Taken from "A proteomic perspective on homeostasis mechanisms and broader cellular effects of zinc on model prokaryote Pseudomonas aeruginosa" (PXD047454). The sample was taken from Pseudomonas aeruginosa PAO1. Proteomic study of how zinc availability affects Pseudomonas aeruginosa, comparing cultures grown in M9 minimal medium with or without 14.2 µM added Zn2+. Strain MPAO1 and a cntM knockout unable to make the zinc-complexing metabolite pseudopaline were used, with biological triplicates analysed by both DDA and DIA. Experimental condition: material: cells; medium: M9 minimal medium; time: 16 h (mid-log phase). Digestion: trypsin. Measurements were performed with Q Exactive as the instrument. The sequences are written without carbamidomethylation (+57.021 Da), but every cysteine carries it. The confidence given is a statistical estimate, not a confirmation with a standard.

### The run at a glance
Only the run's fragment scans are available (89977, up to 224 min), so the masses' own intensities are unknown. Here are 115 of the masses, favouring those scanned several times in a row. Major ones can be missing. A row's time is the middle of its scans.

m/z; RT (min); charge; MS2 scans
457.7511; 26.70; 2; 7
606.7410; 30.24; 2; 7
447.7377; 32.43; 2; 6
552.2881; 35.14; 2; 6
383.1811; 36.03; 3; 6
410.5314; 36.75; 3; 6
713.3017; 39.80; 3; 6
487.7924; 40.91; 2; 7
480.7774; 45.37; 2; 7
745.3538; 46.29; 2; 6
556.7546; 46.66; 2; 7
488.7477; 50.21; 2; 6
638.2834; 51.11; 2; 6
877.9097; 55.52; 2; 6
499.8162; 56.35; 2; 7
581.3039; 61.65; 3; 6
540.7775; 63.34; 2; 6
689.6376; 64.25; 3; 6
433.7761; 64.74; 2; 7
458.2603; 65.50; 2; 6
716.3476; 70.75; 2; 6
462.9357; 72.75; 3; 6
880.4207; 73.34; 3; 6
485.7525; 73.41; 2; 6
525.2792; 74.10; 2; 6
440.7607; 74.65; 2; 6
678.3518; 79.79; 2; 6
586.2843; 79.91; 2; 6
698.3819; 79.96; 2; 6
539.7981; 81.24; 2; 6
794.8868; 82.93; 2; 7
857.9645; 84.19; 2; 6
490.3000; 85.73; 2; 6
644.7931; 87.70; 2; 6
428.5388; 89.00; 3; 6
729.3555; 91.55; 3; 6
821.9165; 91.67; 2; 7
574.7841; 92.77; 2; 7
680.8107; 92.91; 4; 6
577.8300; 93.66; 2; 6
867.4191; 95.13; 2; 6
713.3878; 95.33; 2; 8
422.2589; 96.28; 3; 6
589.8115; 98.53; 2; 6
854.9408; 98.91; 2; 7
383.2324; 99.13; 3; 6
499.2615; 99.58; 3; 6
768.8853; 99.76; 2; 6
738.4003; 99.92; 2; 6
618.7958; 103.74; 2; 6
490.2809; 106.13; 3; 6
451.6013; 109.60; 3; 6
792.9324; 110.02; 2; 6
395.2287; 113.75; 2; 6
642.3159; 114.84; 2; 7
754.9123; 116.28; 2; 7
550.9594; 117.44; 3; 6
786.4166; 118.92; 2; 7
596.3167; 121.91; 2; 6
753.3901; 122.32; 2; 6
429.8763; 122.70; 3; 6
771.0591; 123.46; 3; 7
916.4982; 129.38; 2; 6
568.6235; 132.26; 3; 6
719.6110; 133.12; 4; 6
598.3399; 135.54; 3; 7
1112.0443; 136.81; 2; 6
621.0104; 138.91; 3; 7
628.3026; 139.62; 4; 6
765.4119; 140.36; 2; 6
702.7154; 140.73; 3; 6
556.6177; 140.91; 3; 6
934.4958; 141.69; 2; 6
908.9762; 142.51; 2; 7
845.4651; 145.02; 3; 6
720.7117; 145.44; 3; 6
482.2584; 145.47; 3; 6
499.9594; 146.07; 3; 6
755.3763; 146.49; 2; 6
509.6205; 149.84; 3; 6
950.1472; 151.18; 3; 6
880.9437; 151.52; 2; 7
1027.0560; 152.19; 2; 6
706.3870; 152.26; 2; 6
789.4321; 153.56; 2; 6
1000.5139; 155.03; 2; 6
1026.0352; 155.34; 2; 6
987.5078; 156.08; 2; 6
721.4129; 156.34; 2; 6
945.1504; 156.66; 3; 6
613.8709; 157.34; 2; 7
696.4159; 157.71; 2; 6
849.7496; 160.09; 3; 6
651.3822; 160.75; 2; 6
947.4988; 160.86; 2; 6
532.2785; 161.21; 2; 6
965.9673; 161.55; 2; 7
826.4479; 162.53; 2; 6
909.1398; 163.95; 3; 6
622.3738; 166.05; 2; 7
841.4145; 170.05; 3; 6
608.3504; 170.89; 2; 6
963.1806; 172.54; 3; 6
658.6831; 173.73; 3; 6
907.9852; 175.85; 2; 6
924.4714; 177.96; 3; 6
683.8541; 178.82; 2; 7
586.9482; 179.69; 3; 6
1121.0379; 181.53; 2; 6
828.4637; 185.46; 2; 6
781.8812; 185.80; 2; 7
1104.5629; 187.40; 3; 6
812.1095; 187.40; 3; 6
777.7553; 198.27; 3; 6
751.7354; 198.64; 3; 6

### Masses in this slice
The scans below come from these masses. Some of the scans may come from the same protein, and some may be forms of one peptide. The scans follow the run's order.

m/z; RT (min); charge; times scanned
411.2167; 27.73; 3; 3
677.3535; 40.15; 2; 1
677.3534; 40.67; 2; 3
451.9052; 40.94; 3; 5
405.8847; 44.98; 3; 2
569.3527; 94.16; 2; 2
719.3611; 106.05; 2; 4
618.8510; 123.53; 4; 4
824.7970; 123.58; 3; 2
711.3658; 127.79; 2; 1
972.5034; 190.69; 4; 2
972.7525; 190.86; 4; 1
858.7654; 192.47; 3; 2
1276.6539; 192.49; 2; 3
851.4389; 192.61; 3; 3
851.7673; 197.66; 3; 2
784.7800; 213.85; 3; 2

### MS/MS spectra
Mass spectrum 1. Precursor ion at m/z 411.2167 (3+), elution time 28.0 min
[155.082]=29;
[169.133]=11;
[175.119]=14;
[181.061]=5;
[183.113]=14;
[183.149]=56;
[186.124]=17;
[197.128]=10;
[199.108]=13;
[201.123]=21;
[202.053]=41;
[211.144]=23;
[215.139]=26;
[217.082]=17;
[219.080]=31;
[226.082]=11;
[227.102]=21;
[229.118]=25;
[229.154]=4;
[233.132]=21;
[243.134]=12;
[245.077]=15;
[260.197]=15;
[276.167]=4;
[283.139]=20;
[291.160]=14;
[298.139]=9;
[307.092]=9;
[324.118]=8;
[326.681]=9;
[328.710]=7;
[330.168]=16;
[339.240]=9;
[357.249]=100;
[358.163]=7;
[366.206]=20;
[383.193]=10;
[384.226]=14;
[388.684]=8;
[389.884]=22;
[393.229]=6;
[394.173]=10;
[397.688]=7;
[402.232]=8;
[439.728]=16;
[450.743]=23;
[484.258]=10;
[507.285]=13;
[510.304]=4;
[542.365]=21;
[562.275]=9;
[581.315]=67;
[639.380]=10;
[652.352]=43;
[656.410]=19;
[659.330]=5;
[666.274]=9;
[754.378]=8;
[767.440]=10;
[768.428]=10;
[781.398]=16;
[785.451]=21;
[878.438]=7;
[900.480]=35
Peptide candidates:
- AM[+15.9949]LDENGKPIK, 99%
Ion assignments:
ion	m/z
b2-CH4SO	155.082
b2	219.080
y2	260.197
y6++	328.710
y3-H2O	339.240
y3	357.249
internal LDE	358.163
b4-CH4SO	383.193
y7-H2O++	384.226
precursor-CH4SO+++	389.884
y7++	393.229
y8++	450.743
y9++	507.285
y5	542.365
y6-NH3	639.380
y6	656.410
y7-H2O	767.440
y7-NH3	768.428
y7	785.451
y8	900.480

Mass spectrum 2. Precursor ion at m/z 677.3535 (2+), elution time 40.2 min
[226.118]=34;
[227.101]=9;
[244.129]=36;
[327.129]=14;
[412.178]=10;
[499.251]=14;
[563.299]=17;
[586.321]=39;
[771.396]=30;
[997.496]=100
Peptide candidates:
- IDKPEANPDNIK, 90%
Ion assignments:
ion	m/z
internal PE	227.101
internal DK	244.129
internal NPD	327.129
y9++	499.251
y10++	563.299
y5	586.321
y7	771.396
y9	997.496

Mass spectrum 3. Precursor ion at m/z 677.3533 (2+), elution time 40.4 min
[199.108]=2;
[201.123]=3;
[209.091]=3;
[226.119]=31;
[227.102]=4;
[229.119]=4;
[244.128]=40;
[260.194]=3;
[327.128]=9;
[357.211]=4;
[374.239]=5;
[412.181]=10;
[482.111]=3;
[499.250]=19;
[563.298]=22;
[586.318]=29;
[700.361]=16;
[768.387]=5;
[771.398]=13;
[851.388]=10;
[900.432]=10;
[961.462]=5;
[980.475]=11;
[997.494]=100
The same precursor as scan 2 and at about the same time. Recurring here: scan 2's y5, y7, y9, y9++ and y10++.
Peptide candidates:
- IDKPEANPDNIK, 99%
Ion assignments:
ion	m/z
internal PE-CO	199.108
a2	201.123
internal PE-H2O	209.091
internal PE	227.102
b2	229.119
internal DK	244.128
y2	260.194
internal NPD	327.128
b3	357.211
y3	374.239
internal PEAN	412.181
y9++	499.250
y10++	563.298
y5	586.318
y6	700.361
b7	768.387
y7	771.398
y8	900.432
b9	980.475
y9	997.494

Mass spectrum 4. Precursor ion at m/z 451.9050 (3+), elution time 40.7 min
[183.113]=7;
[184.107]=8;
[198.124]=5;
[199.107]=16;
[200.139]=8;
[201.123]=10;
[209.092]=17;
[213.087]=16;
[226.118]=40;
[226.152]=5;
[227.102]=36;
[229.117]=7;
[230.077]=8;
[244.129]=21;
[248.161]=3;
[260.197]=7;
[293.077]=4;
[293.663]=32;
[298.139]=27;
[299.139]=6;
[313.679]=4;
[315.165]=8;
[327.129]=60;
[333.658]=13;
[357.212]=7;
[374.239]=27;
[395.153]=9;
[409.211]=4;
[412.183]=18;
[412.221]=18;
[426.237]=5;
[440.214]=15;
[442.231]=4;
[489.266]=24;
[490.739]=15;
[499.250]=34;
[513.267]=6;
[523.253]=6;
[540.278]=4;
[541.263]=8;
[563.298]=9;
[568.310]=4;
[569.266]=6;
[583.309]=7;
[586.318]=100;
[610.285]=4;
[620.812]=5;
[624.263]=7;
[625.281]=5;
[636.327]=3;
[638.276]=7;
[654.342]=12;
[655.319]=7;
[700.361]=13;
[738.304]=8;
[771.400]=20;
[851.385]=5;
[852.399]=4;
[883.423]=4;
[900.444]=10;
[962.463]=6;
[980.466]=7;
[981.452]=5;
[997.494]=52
Same neutral mass as scan 2, in a different charge state. Shared peaks include scan 2's y5, y7, y9, y9++ and y10++.
Peptide candidates:
- IDKPEANPDNIK, 99%
Ion assignments:
ion	m/z
internal PE-CO	199.107
a2	201.123
internal PE-H2O	209.092
internal PD	213.087
internal PE	227.102
b2	229.117
internal DN	230.077
internal DK	244.129
y2	260.197
y5++	293.663
internal PEA	298.139
internal NPD	327.129
b3	357.212
y3	374.239
internal PEAN	412.183
internal KPEA	426.237
internal PDNI	440.214
y4	489.266
b9++	490.739
y9++	499.250
y10++	563.298
y5-H2O	568.310
b5	583.309
y5	586.318
y11++	620.812
internal PEANPD	624.263
b6	654.342
y6	700.361
y7	771.400
y8	900.444
b9-H2O	962.463
b9	980.466
y9	997.494

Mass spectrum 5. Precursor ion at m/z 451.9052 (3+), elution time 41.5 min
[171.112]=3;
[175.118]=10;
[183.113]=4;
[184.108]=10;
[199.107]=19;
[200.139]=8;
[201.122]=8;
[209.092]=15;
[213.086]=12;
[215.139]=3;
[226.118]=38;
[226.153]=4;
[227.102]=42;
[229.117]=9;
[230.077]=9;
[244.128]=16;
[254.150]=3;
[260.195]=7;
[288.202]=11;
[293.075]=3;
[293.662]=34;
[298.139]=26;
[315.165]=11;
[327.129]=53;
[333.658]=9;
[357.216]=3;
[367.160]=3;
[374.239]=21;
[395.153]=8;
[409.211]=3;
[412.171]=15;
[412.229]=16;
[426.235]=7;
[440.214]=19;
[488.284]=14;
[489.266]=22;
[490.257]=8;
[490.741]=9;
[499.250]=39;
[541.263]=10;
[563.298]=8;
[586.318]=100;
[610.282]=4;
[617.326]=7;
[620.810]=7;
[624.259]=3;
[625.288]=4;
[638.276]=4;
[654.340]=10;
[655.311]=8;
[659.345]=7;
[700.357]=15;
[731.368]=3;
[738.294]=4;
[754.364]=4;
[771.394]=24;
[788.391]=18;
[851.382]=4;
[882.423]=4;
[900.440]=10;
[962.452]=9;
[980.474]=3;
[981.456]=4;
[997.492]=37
Same precursor as scan 4. Recurring here: scan 4's y5++, y6, y7, y8, y9, y9++, y10++ and y11++.
Peptide candidates:
- IDKPEANPDNIK, 99%
Ion assignments:
ion	m/z
internal PE-CO	199.107
a2	201.122
internal PE-H2O	209.092
internal PD	213.086
internal KP	226.153
internal PE	227.102
b2	229.117
internal DN	230.077
internal DK	244.128
y2	260.195
y5++	293.662
internal PEA	298.139
internal NPD	327.129
b3	357.216
y3	374.239
internal KPEA	426.235
internal PDNI	440.214
y4	489.266
b9++	490.741
y9++	499.250
y10++	563.298
y5	586.318
y11++	620.810
internal PEANPD	624.259
b6	654.340
y6	700.357
y7-NH3	754.364
y7	771.394
y8-H2O	882.423
y8	900.440
b9-H2O	962.452
b9	980.474
y9	997.492

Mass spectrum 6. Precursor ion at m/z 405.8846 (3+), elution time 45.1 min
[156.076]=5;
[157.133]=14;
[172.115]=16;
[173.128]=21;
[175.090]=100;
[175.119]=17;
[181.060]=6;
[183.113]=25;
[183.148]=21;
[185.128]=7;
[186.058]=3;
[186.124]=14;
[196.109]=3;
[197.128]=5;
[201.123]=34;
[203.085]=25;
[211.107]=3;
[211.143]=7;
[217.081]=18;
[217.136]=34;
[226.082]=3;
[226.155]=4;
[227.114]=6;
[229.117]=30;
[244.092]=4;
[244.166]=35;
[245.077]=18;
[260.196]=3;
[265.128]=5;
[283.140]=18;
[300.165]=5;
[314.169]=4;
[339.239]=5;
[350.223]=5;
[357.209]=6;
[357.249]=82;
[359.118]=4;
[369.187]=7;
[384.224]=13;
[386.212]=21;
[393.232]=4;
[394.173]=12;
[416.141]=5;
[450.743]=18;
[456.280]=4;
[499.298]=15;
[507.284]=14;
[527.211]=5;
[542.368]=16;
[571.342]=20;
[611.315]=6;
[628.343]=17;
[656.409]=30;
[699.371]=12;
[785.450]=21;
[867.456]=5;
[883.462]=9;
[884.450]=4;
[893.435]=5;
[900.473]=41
Against scan 1, the neutral mass is about 16.00 Da lighter. Shared peaks include scan 1's y3, y5, y6, y7, y7++, y8, y8++ and y9++. Moved by the same mass: that scan's b2 to 203.085.
Peptide candidates:
- AMLDENGKPIK, 99%
Ion assignments:
ion	m/z
a2	175.090
internal PI-CO	183.148
internal GK	186.124
internal LD-CO	201.123
b2	203.085
internal PI	211.143
internal DE-CO	217.081
internal EN-H2O	226.082
internal KP	226.155
internal LD	229.117
internal EN	244.092
internal DE	245.077
y2	260.196
internal NGK	300.165
y3-H2O	339.239
y3	357.249
internal DEN	359.118
y7-H2O++	384.224
y7++	393.232
internal DENG	416.141
y8++	450.743
y9++	507.284
y5	542.368
y6	656.409
y7	785.450
y8	900.473

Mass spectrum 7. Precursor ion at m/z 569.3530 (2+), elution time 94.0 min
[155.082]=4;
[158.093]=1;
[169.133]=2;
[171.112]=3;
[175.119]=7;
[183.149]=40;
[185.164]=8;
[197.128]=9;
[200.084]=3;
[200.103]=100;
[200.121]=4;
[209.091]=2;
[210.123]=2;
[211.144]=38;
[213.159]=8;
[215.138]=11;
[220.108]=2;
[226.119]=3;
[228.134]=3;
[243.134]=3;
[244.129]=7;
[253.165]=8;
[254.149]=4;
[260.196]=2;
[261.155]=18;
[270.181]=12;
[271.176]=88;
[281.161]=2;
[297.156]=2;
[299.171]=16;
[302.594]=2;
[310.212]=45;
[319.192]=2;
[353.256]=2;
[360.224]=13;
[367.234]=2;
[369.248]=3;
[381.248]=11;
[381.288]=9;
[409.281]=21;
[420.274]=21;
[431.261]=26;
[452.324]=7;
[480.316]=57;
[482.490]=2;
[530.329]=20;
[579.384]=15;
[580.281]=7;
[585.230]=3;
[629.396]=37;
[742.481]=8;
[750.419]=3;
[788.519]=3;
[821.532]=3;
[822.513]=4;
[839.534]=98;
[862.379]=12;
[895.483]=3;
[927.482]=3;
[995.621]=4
Peptide candidates:
- AAGVPIVVAVNK, 99%
Ion assignments:
ion	m/z
internal VP-CO	169.133
internal VA	171.112
internal PI-CO	183.149
internal IV-CO	185.164
internal VP	197.128
b3	200.103
internal PI	211.144
internal IV	213.159
internal AGV	228.134
y2-NH3	244.129
internal GVP	254.149
y2	261.155
internal VVA	270.181
a4	271.176
b4-H2O	281.161
b4	299.171
internal VPI	310.212
y3	360.224
internal GVPI	367.234
internal VVAV	369.248
internal VPIV	409.281
y8++	420.274
y4	431.261
internal PIVVA	480.316
y5	530.329
internal PIVVAV	579.384
y6	629.396
y7	742.481
y8-NH3	822.513
y8	839.534
y10	995.621

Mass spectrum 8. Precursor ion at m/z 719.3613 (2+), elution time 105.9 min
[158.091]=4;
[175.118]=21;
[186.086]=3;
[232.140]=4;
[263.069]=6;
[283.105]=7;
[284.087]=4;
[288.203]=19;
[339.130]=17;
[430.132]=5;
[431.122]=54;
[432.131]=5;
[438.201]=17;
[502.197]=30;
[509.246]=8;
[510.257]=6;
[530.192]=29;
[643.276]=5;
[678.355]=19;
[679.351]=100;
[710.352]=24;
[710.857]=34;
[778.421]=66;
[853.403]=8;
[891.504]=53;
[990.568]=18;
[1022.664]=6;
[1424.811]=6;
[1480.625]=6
Peptide candidates:
- QGDM[+15.9949]VLVGINYGR, 99%
Ion assignments:
ion	m/z
a2	158.091
y1	175.118
b2	186.086
y2	232.140
internal DM[+15.9949]	263.069
b3-H2O	283.105
b3-NH3	284.087
b4-NH3	431.122
y4	509.246
b5-NH3	530.192
b6-NH3	643.276
y6	679.351
precursor-H2O++	710.352
precursor-H2O++ M+1	710.857
y7	778.421
y8	891.504
y9	990.568

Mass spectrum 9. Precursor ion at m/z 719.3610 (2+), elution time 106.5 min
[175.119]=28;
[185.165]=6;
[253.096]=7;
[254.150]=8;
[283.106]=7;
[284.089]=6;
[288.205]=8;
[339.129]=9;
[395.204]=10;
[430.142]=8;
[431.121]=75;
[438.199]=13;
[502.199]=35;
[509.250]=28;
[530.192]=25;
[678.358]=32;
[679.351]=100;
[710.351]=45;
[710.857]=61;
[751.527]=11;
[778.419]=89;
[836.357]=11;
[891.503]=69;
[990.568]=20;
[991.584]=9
Same precursor as scan 8. Shared peaks include scan 8's y1, y4, y6, y7, y8 and y9.
Peptide candidates:
- QGDM[+15.9949]VLVGINYGR, 99%
Ion assignments:
ion	m/z
y1	175.119
b3-H2O	283.106
b3-NH3	284.089
y3	395.204
b4-H2O	430.142
b4-NH3	431.121
y4	509.250
b5-NH3	530.192
y6	679.351
precursor-H2O++	710.351
precursor-H2O++ M+1	710.857
y7	778.419
y8	891.503
y9	990.568

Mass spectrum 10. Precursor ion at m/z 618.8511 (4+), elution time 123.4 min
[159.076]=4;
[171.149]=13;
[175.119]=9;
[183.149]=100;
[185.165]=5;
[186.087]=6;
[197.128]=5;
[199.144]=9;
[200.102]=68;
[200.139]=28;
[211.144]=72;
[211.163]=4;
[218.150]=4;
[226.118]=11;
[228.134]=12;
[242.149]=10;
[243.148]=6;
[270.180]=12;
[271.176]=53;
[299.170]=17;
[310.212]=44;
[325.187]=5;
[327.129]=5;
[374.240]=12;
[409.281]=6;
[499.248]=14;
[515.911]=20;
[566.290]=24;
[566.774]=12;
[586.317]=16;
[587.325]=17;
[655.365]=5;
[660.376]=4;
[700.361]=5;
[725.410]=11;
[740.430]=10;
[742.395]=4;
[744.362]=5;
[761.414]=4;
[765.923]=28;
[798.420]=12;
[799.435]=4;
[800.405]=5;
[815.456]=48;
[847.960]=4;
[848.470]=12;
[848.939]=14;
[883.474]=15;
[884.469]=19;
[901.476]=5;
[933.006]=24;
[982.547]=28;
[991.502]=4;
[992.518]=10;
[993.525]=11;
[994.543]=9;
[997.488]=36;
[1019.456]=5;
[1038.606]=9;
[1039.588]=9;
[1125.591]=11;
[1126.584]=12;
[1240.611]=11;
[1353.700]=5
Against scan 5, this peptide measures about 1118.68 Da heavier. Recurring here: scan 5's y3, y5, y6, y9 and y9++.
Peptide candidates:
- AAGVPIVVAVNKIDKPEANPDNIK, 99%
Ion assignments:
ion	m/z
b3	200.102
internal AGV	228.134
internal VVA	270.180
a4	271.176
b4	299.170
internal VPI	310.212
internal AGVP	325.187
internal NPD	327.129
y3	374.240
internal VPIV	409.281
y9++	499.248
y5	586.317
y18+++	655.365
y6	700.361
y20+++	725.410
y14++	798.420
y15++	847.960
y16++	883.474
y17++	933.006
y18++	982.547
y9	997.488
y10	1125.591
y11	1240.611
y12	1353.700

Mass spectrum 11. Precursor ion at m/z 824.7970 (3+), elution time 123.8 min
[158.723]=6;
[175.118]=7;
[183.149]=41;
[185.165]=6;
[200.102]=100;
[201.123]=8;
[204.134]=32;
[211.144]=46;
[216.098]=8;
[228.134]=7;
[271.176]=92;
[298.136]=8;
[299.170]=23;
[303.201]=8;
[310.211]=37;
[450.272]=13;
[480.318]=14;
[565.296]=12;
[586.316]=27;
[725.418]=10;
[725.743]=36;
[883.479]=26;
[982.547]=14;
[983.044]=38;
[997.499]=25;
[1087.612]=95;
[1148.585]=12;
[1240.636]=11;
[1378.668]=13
Same neutral mass as scan 10, in a different charge state and at about the same time. Recurring here: scan 10's b3, b4, y5, y9, y11, y16++ and y18++.
Peptide candidates:
- AAGVPIVVAVNKIDKPEANPDNIK, 90%
Ion assignments:
ion	m/z
internal PI-CO	183.149
b3	200.102
internal PI	211.144
internal NI	228.134
a4	271.176
b4	299.170
internal VPI	310.211
internal PIVVA	480.318
y5	586.316
y16++	883.479
y18++	982.547
y9	997.499
y20++	1087.612
y11	1240.636

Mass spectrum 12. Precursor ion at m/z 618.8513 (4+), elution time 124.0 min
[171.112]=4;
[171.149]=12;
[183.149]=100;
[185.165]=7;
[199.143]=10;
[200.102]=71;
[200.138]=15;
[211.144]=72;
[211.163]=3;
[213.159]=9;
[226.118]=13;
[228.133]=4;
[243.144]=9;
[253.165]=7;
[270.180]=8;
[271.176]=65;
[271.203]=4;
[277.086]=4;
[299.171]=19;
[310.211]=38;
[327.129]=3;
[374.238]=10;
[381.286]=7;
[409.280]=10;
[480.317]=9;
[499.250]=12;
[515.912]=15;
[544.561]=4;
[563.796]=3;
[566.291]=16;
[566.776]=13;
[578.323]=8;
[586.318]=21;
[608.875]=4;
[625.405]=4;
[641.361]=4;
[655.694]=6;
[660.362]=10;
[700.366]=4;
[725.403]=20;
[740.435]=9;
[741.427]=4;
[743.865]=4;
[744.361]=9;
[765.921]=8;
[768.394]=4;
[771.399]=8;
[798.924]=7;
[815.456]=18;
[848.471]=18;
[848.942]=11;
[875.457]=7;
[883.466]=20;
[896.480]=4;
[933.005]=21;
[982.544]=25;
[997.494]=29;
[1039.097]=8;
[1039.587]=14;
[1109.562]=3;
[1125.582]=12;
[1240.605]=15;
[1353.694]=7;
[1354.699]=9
The same precursor as scan 10. The peaks in common include scan 10's y9++, y10, y11, y12, y16++, y17++, y18++ and y20+++.
Peptide candidates:
- AAGVPIVVAVNKIDKPEANPDNIK, 99%
Ion assignments:
ion	m/z
b3	200.102
internal AGV	228.133
internal VVA	270.180
a4	271.176
b4	299.171
internal VPI	310.211
internal NPD	327.129
y3	374.238
internal VPIV	409.280
internal PIVVA	480.317
y9++	499.250
y5	586.318
y6	700.366
y20+++	725.403
y7	771.399
y16++	883.466
y17++	933.005
y18++	982.544
y9	997.494
y19++	1039.097
y10	1125.582
y11	1240.605
y12	1353.694
y12 M+1	1354.699

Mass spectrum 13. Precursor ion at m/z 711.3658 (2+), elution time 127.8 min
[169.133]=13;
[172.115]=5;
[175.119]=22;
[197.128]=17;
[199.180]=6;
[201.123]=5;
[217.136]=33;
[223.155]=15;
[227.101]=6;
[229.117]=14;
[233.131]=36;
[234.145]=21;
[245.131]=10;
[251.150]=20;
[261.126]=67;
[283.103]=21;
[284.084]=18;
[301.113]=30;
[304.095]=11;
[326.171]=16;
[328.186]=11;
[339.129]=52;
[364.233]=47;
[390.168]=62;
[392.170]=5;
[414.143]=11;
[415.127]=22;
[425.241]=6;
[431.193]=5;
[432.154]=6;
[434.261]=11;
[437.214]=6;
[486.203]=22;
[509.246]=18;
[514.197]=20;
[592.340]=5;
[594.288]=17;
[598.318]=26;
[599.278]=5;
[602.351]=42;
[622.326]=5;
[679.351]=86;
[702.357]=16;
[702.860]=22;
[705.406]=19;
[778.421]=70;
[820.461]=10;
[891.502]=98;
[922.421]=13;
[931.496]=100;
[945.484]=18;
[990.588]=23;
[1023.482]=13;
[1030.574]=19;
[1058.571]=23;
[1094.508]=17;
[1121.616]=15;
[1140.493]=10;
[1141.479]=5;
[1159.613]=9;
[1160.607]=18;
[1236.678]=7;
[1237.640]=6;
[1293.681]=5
Against scan 9, the neutral mass is about 15.99 Da lighter. The peaks in common include that scan's y1, y4, y6, y7 and y8.
Peptide candidates:
- QGDMVLVGINYGR, 99%
Ion assignments:
ion	m/z
y1	175.119
b3-H2O	283.103
b3-NH3	284.084
b3	301.113
internal GDM	304.095
b4-H2O	414.143
b4-NH3	415.127
b4	432.154
y4	509.246
b5-NH3	514.197
y5	622.326
y6	679.351
precursor-H2O++	702.357
precursor-NH3++	702.860
y7	778.421
y8	891.502
y10	1121.616
Another precursor seems to contribute: M[+15.9949]LEVPEGFVVQR, 2+, precursor 710.37. Ions: b2 261.126, b3 390.168, y6 705.406, y8 931.496, y10 1159.613

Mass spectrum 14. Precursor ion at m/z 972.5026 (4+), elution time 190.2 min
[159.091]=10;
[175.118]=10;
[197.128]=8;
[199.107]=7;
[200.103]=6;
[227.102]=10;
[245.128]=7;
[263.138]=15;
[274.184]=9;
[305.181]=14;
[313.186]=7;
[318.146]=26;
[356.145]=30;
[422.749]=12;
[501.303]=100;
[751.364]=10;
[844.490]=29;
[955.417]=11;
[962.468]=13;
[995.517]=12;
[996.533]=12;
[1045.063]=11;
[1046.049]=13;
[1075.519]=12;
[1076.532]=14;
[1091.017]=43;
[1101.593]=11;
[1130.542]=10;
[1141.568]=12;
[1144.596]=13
Peptide candidates:
- IDKPEANPDNIKNGLAALDVIPEEWGGDAPFVPVSAK, 60%
Ion assignments:
ion	m/z
imm. W	159.091
internal VP	197.128
internal PE-CO	199.107
internal PE	227.102
internal PF	245.128
y3	305.181
internal GLAA	313.186
internal PEE	356.145
y8++	422.749
y5	501.303
b7-NH3	751.364
y8	844.490
b9-H2O	962.468
b19++	995.517
b20++	1045.063
b21++	1101.593
y12	1144.596

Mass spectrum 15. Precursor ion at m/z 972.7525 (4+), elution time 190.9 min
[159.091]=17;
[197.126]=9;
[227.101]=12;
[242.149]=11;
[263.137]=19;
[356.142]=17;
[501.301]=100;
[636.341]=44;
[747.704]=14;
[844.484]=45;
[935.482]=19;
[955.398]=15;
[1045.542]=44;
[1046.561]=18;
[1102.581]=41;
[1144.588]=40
Peptide candidates:
- IDKPEANPDNIKN[+0.9840]GLAALDVIPEEWGGDAPFVPVSAK, 30%
- IDKPEANPDNIKNGLAALDVIPEEWGGDAPFVPVSAK isolated at M+1, 20%
- IDKPEANPDN[+0.9840]IKNGLAALDVIPEEWGGDAPFVPVSAK, 5%
Either deamidation, or the instrument picked a heavier isotope.
Ion assignments, taking the likeliest candidate:
ion	m/z
imm. W	159.091
internal VP	197.126
internal PE	227.101
y5-H2O++	242.149
internal PEE	356.142
y5	501.301
b6-H2O	636.341
y8	844.484
b20++	1045.542
y32+++	1102.581
y12	1144.588

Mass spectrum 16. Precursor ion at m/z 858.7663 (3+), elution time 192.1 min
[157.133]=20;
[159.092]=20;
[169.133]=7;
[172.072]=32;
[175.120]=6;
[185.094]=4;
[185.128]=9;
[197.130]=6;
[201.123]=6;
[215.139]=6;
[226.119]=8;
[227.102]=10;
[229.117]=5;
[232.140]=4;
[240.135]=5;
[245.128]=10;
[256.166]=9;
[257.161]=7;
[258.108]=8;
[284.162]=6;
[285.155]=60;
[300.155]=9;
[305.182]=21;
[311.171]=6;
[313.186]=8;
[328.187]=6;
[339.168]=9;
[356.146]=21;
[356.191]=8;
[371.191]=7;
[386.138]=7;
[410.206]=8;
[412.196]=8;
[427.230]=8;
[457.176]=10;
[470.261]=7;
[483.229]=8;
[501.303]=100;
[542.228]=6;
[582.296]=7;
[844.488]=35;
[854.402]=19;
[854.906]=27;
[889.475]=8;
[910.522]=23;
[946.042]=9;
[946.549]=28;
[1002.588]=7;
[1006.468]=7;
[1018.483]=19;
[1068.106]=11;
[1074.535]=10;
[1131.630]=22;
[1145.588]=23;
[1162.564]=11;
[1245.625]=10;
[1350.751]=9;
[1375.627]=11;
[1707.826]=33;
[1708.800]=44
Peptide candidates:
- NGLAALDVIPEEWGGDAPFVPVSAK, carrying a sodium ion in place of a proton (+21.982 Da) at an undetermined site, 40%
Ion assignments:
ion	m/z
internal LA-CO	157.133
imm. W	159.092
internal VP-CO	169.133
b2	172.072
internal LA	185.128
internal VP	197.130
y2-NH3	201.123
internal LD	229.117
internal PF	245.128
internal LAA	256.166
a3	257.161
internal PVS	284.162
b3	285.155
internal ALD	300.155
y3	305.182
internal GLAA	313.186
internal LDV	328.187
b4-NH3	339.168
b4	356.191
internal AALD	371.191
b5-NH3	410.206
b5	427.230
y5	501.303
y8	844.488
y16++	854.402
y16++ M+1	854.906
y20++	1074.535

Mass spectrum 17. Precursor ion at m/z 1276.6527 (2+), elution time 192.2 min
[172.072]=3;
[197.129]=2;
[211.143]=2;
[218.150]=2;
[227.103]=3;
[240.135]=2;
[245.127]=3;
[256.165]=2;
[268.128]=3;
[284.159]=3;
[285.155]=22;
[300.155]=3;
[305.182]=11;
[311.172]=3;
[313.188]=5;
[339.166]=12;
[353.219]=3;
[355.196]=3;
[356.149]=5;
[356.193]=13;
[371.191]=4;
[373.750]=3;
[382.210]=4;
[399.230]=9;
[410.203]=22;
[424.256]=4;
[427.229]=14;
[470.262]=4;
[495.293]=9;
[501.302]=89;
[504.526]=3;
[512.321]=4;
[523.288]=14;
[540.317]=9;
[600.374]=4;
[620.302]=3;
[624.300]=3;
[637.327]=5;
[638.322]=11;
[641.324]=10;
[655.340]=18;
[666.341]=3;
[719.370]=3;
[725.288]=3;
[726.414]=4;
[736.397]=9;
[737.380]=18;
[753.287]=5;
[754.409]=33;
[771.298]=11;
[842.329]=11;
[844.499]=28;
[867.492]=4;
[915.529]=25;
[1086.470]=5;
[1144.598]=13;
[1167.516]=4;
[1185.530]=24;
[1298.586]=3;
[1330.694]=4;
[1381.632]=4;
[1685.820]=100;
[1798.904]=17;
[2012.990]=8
Peptide candidates:
- NGLAALDVIPEEWGGDAPFVPVSAK, 99%
Ion assignments:
ion	m/z
b2	172.072
internal VP	197.129
internal IP	211.143
y2	218.150
internal PE	227.103
internal PF	245.127
internal LAA	256.165
b3-NH3	268.128
internal PVS	284.159
b3	285.155
internal ALD	300.155
y3	305.182
internal GLAA	313.188
b4-NH3	339.166
internal PVSA	355.196
b4	356.193
internal AALD	371.191
b5-NH3	410.203
b5	427.229
y5	501.302
a6	512.321
b6-NH3	523.288
b6	540.317
y6	600.374
b7-H2O	637.327
b7	655.340
a8	726.414
b8-H2O	736.397
b8-NH3	737.380
b8	754.409
y8	844.499
b9	867.492
y9	915.529
y12	1144.598
y16	1685.820
y17	1798.904
y19	2012.990

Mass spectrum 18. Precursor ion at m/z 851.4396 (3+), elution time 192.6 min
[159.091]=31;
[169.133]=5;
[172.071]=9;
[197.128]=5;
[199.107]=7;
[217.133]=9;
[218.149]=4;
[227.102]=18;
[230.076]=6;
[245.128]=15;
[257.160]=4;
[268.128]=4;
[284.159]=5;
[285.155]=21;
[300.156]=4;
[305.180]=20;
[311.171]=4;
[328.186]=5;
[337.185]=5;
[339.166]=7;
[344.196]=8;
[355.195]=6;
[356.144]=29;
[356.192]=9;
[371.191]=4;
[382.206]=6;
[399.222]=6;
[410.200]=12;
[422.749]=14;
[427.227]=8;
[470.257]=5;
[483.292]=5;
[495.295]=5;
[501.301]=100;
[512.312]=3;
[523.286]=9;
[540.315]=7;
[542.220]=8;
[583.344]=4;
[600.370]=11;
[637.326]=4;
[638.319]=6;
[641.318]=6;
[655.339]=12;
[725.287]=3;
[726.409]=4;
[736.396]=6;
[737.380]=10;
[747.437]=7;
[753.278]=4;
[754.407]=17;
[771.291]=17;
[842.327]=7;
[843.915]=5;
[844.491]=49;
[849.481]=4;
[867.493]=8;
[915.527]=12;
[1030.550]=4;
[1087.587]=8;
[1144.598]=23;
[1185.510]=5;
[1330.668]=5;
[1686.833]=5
Same neutral mass as scan 17, at another charge and at about the same time. Recurring here: that scan's b9, y2, y3, y5, y6, y8, y9 and y12.
Peptide candidates:
- NGLAALDVIPEEWGGDAPFVPVSAK, 99%
Ion assignments:
ion	m/z
imm. W	159.091
internal VP-CO	169.133
b2	172.071
internal VP	197.128
internal PE-CO	199.107
internal PF-CO	217.133
y2	218.149
internal PE	227.102
internal GGD	230.076
internal PF	245.128
a3	257.160
b3-NH3	268.128
internal PVS	284.159
b3	285.155
internal ALD	300.156
y3	305.180
internal LDV	328.186
b4-NH3	339.166
internal PFV	344.196
internal PVSA	355.195
internal PEE	356.144
b4	356.192
internal AALD	371.191
internal ALDV	399.222
b5-NH3	410.200
y8++	422.749
b5	427.227
y5-H2O	483.292
y5	501.301
b6-NH3	523.286
b6	540.315
internal PEEW	542.220
y6-NH3	583.344
y6	600.370
b7-H2O	637.326
b7-NH3	638.319
b7	655.339
a8	726.409
b8-H2O	736.396
b8-NH3	737.380
y7	747.437
b8	754.407
y8	844.491
b9-H2O	849.481
b9	867.493
y9	915.527
y10	1030.550
y12	1144.598
y13	1330.668

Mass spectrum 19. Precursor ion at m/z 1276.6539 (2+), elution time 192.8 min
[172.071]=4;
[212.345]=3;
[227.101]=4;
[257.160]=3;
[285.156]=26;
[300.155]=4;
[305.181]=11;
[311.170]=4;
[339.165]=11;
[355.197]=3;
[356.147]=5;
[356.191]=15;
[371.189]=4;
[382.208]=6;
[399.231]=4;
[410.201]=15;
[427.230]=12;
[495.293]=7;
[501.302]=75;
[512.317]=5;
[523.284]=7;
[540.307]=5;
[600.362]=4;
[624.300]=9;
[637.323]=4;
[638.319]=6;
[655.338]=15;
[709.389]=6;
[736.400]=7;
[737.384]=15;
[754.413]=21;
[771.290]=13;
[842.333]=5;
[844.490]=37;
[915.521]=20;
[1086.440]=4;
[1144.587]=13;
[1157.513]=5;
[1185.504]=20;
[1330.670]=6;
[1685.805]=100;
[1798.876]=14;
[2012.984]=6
The same precursor as scan 17. Recurring here: scan 17's y5, y6, y8, y9, y12, y16, y17 and y19.
Peptide candidates:
- NGLAALDVIPEEWGGDAPFVPVSAK, 99%
Ion assignments:
ion	m/z
b2	172.071
internal PE	227.101
a3	257.160
b3	285.156
internal ALD	300.155
y3	305.181
b4-NH3	339.165
internal PVSA	355.197
b4	356.191
internal AALD	371.189
a5	399.231
b5-NH3	410.201
b5	427.230
y5	501.302
a6	512.317
b6-NH3	523.284
b6	540.307
y6	600.362
b7-H2O	637.323
b7-NH3	638.319
b7	655.338
b8-H2O	736.400
b8-NH3	737.384
b8	754.413
y8	844.490
y9	915.521
y12	1144.587
y13	1330.670
y16	1685.805
y17	1798.876
y19	2012.984

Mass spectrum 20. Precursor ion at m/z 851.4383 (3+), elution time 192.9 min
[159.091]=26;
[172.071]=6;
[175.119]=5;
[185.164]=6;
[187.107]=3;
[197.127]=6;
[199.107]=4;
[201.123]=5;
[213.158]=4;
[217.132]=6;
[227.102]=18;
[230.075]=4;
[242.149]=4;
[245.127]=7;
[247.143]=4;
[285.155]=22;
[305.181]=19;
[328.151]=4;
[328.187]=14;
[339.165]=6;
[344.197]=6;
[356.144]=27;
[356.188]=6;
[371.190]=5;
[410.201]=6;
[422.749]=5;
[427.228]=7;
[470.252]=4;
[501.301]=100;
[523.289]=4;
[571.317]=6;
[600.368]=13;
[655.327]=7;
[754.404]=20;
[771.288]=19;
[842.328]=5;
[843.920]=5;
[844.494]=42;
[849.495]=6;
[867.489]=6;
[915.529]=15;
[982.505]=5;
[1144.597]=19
The same neutral mass as scan 19, at another charge and at about the same time. Shared peaks include that scan's b5, b8, y3, y5, y6, y8, y9 and y12.
Peptide candidates:
- NGLAALDVIPEEWGGDAPFVPVSAK, 99%
Ion assignments:
ion	m/z
imm. W	159.091
b2	172.071
internal VI-CO	185.164
internal VS	187.107
internal VP	197.127
internal PE-CO	199.107
y2-NH3	201.123
internal VI	213.158
internal PF-CO	217.132
internal PE	227.102
internal GGD	230.075
y5-H2O++	242.149
internal PF	245.127
internal FV	247.143
b3	285.155
y3	305.181
internal LDV	328.187
b4-NH3	339.165
internal PFV	344.197
internal PEE	356.144
b4	356.188
internal AALD	371.190
b5-NH3	410.201
y8++	422.749
b5	427.228
y5	501.301
b6-NH3	523.289
y6	600.368
b8	754.404
y8	844.494
b9	867.489
y9	915.529
y12	1144.597

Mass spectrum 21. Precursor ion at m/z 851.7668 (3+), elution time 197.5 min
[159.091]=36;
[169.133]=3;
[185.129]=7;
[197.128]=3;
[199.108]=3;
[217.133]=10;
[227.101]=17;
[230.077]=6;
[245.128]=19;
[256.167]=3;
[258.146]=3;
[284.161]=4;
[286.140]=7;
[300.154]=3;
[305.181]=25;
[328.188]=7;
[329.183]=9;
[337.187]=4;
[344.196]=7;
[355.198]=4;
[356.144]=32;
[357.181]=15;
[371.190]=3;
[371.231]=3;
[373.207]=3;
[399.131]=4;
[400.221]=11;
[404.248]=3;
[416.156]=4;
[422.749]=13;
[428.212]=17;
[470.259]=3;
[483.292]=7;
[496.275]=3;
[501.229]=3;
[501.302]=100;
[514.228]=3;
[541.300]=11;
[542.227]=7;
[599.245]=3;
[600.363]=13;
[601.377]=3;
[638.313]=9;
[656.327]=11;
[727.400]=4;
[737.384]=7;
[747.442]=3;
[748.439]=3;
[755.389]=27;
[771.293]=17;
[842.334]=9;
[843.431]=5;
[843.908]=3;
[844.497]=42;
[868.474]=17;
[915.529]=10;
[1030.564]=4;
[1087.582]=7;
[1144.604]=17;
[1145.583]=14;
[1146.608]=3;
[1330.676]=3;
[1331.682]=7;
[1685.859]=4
Relative to scan 18, this peptide measures about 0.98 Da heavier. Recurring here: that scan's y6, y7, y8, y8++, y9, y10, y12 and y13. Moved by the same mass: that scan's b3 to 286.140, b4 to 357.181, b5 to 428.212, b6 to 541.300, b7 to 656.327.
Peptide candidates:
- N[+0.9840]GLAALDVIPEEWGGDAPFVPVSAK, 98%
Ion assignments:
ion	m/z
imm. W	159.091
internal VP-CO	169.133
internal LA	185.129
internal VP	197.128
internal PE-CO	199.108
internal PF-CO	217.133
internal PE	227.101
internal GGD	230.077
internal PF	245.128
internal LAA	256.167
a3	258.146
internal PVS	284.161
b3	286.140
internal ALD	300.154
y3	305.181
internal LDV	328.188
a4	329.183
internal PFV	344.196
internal PVSA	355.198
internal PEE	356.144
b4	357.181
internal AALD	371.190
a5	400.221
y4	404.248
internal WGGD	416.156
y8++	422.749
b5	428.212
y5-H2O	483.292
y5	501.302
b6	541.300
internal PEEW	542.227
internal PEEWG	599.245
y6	600.363
b7-H2O	638.313
b7	656.327
a8	727.400
b8-H2O	737.384
y7	747.442
b8	755.389
y8	844.497
b9	868.474
y9	915.529
y10	1030.564
y11	1087.582
y12	1144.604
y13	1330.676

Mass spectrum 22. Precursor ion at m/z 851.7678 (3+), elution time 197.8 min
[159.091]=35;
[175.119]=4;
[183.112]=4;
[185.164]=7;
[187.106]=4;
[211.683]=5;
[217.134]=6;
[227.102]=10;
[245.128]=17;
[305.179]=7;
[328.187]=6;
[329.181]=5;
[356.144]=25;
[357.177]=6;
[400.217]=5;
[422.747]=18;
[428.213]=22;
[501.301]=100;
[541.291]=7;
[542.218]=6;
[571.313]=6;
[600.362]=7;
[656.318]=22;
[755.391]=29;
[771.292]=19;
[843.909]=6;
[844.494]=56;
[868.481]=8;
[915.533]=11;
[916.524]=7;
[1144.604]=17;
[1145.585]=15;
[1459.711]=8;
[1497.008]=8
The same precursor as scan 21 and at about the same time. Recurring here: that scan's b9, y3, y5, y6, y8, y8++, y9 and y12.
Peptide candidates:
- N[+0.9840]GLAALDVIPEEWGGDAPFVPVSAK, 95%
Ion assignments:
ion	m/z
imm. W	159.091
internal VS	187.106
internal PF-CO	217.134
internal PE	227.102
internal PF	245.128
y3	305.179
internal LDV	328.187
a4	329.181
internal PEE	356.144
b4	357.177
a5	400.217
y8++	422.747
b5	428.213
y5	501.301
b6	541.291
internal PEEW	542.218
y6	600.362
b7	656.318
b8	755.391
y8	844.494
b9	868.481
y9	915.533
y12	1144.604
y14	1459.711

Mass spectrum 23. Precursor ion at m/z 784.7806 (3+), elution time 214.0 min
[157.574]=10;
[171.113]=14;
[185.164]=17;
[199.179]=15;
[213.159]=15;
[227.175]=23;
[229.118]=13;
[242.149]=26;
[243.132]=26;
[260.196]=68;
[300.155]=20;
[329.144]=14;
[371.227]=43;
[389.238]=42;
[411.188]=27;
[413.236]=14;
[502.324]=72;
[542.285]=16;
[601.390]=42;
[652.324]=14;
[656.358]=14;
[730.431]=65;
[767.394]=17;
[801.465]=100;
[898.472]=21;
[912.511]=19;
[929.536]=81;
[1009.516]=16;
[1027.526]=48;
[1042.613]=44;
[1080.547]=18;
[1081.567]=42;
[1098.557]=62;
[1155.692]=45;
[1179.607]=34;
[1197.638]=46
Peptide candidates:
- LGTGVDELLEAVLLQAEVLELK, 99%
Ion assignments:
ion	m/z
b2	171.113
internal VL-CO	185.164
internal LL-CO	199.179
internal VL	213.159
internal LL	227.175
internal EV	229.118
internal LQ	242.149
internal EL	243.132
y2	260.196
internal EAV	300.155
internal QAE	329.144
y3-H2O	371.227
y3	389.238
internal LEAV	413.236
y4	502.324
y5	601.390
y6	730.431
b8-H2O	767.394
y7	801.465
b9	898.472
y8-NH3	912.511
y8	929.536
b10-H2O	1009.516
b10	1027.526
y9	1042.613
b11-H2O	1080.547
b11	1098.557
y10	1155.692
b12-H2O	1179.607
b12	1197.638

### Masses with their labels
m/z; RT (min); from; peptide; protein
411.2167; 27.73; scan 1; AM[+15.9949]LDENGKPIK; infB
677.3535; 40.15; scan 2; IDKPEANPDNIK; infB
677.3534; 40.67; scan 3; IDKPEANPDNIK; infB
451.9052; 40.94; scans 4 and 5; IDKPEANPDNIK; infB
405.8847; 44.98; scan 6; AMLDENGKPIK; infB
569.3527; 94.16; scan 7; AAGVPIVVAVNK; infB
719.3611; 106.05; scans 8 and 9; QGDM[+15.9949]VLVGINYGR; infB
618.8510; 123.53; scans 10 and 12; AAGVPIVVAVNKIDKPEANPDNIK; infB
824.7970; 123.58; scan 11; AAGVPIVVAVNKIDKPEANPDNIK; infB
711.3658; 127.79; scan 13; QGDMVLVGINYGR; infB
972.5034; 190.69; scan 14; IDKPEANPDNIKNGLAALDVIPEEWGGDAPFVPVSAK (uncertain); infB, if the peptide is right
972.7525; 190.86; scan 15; IDKPEANPDNIKN[+0.9840]GLAALDVIPEEWGGDAPFVPVSAK (only a guess); infB, if the peptide is right
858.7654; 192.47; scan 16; NGLAALDVIPEEWGGDAPFVPVSAK, carrying a sodium ion in place of a proton (+21.982 Da) at an undetermined site (only a guess); infB, if the peptide is right
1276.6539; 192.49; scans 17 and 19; NGLAALDVIPEEWGGDAPFVPVSAK; infB
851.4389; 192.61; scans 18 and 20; NGLAALDVIPEEWGGDAPFVPVSAK; infB
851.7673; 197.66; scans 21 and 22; N[+0.9840]GLAALDVIPEEWGGDAPFVPVSAK; infB
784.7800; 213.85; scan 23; LGTGVDELLEAVLLQAEVLELK; infB

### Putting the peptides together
- Scans 1, 2, 3, 4, 5, 6, 7, 8, 9, 10, 11, 12, 13, 17, 18, 19, 20, 21, 22 and 23: 7 peptides of Translation initiation factor IF-2 (infB, Q9HV55). These scans cover residues 439-509, 544-556 and 559-569 of its 840 residues. Scans 14, 15 and 16 may belong here too.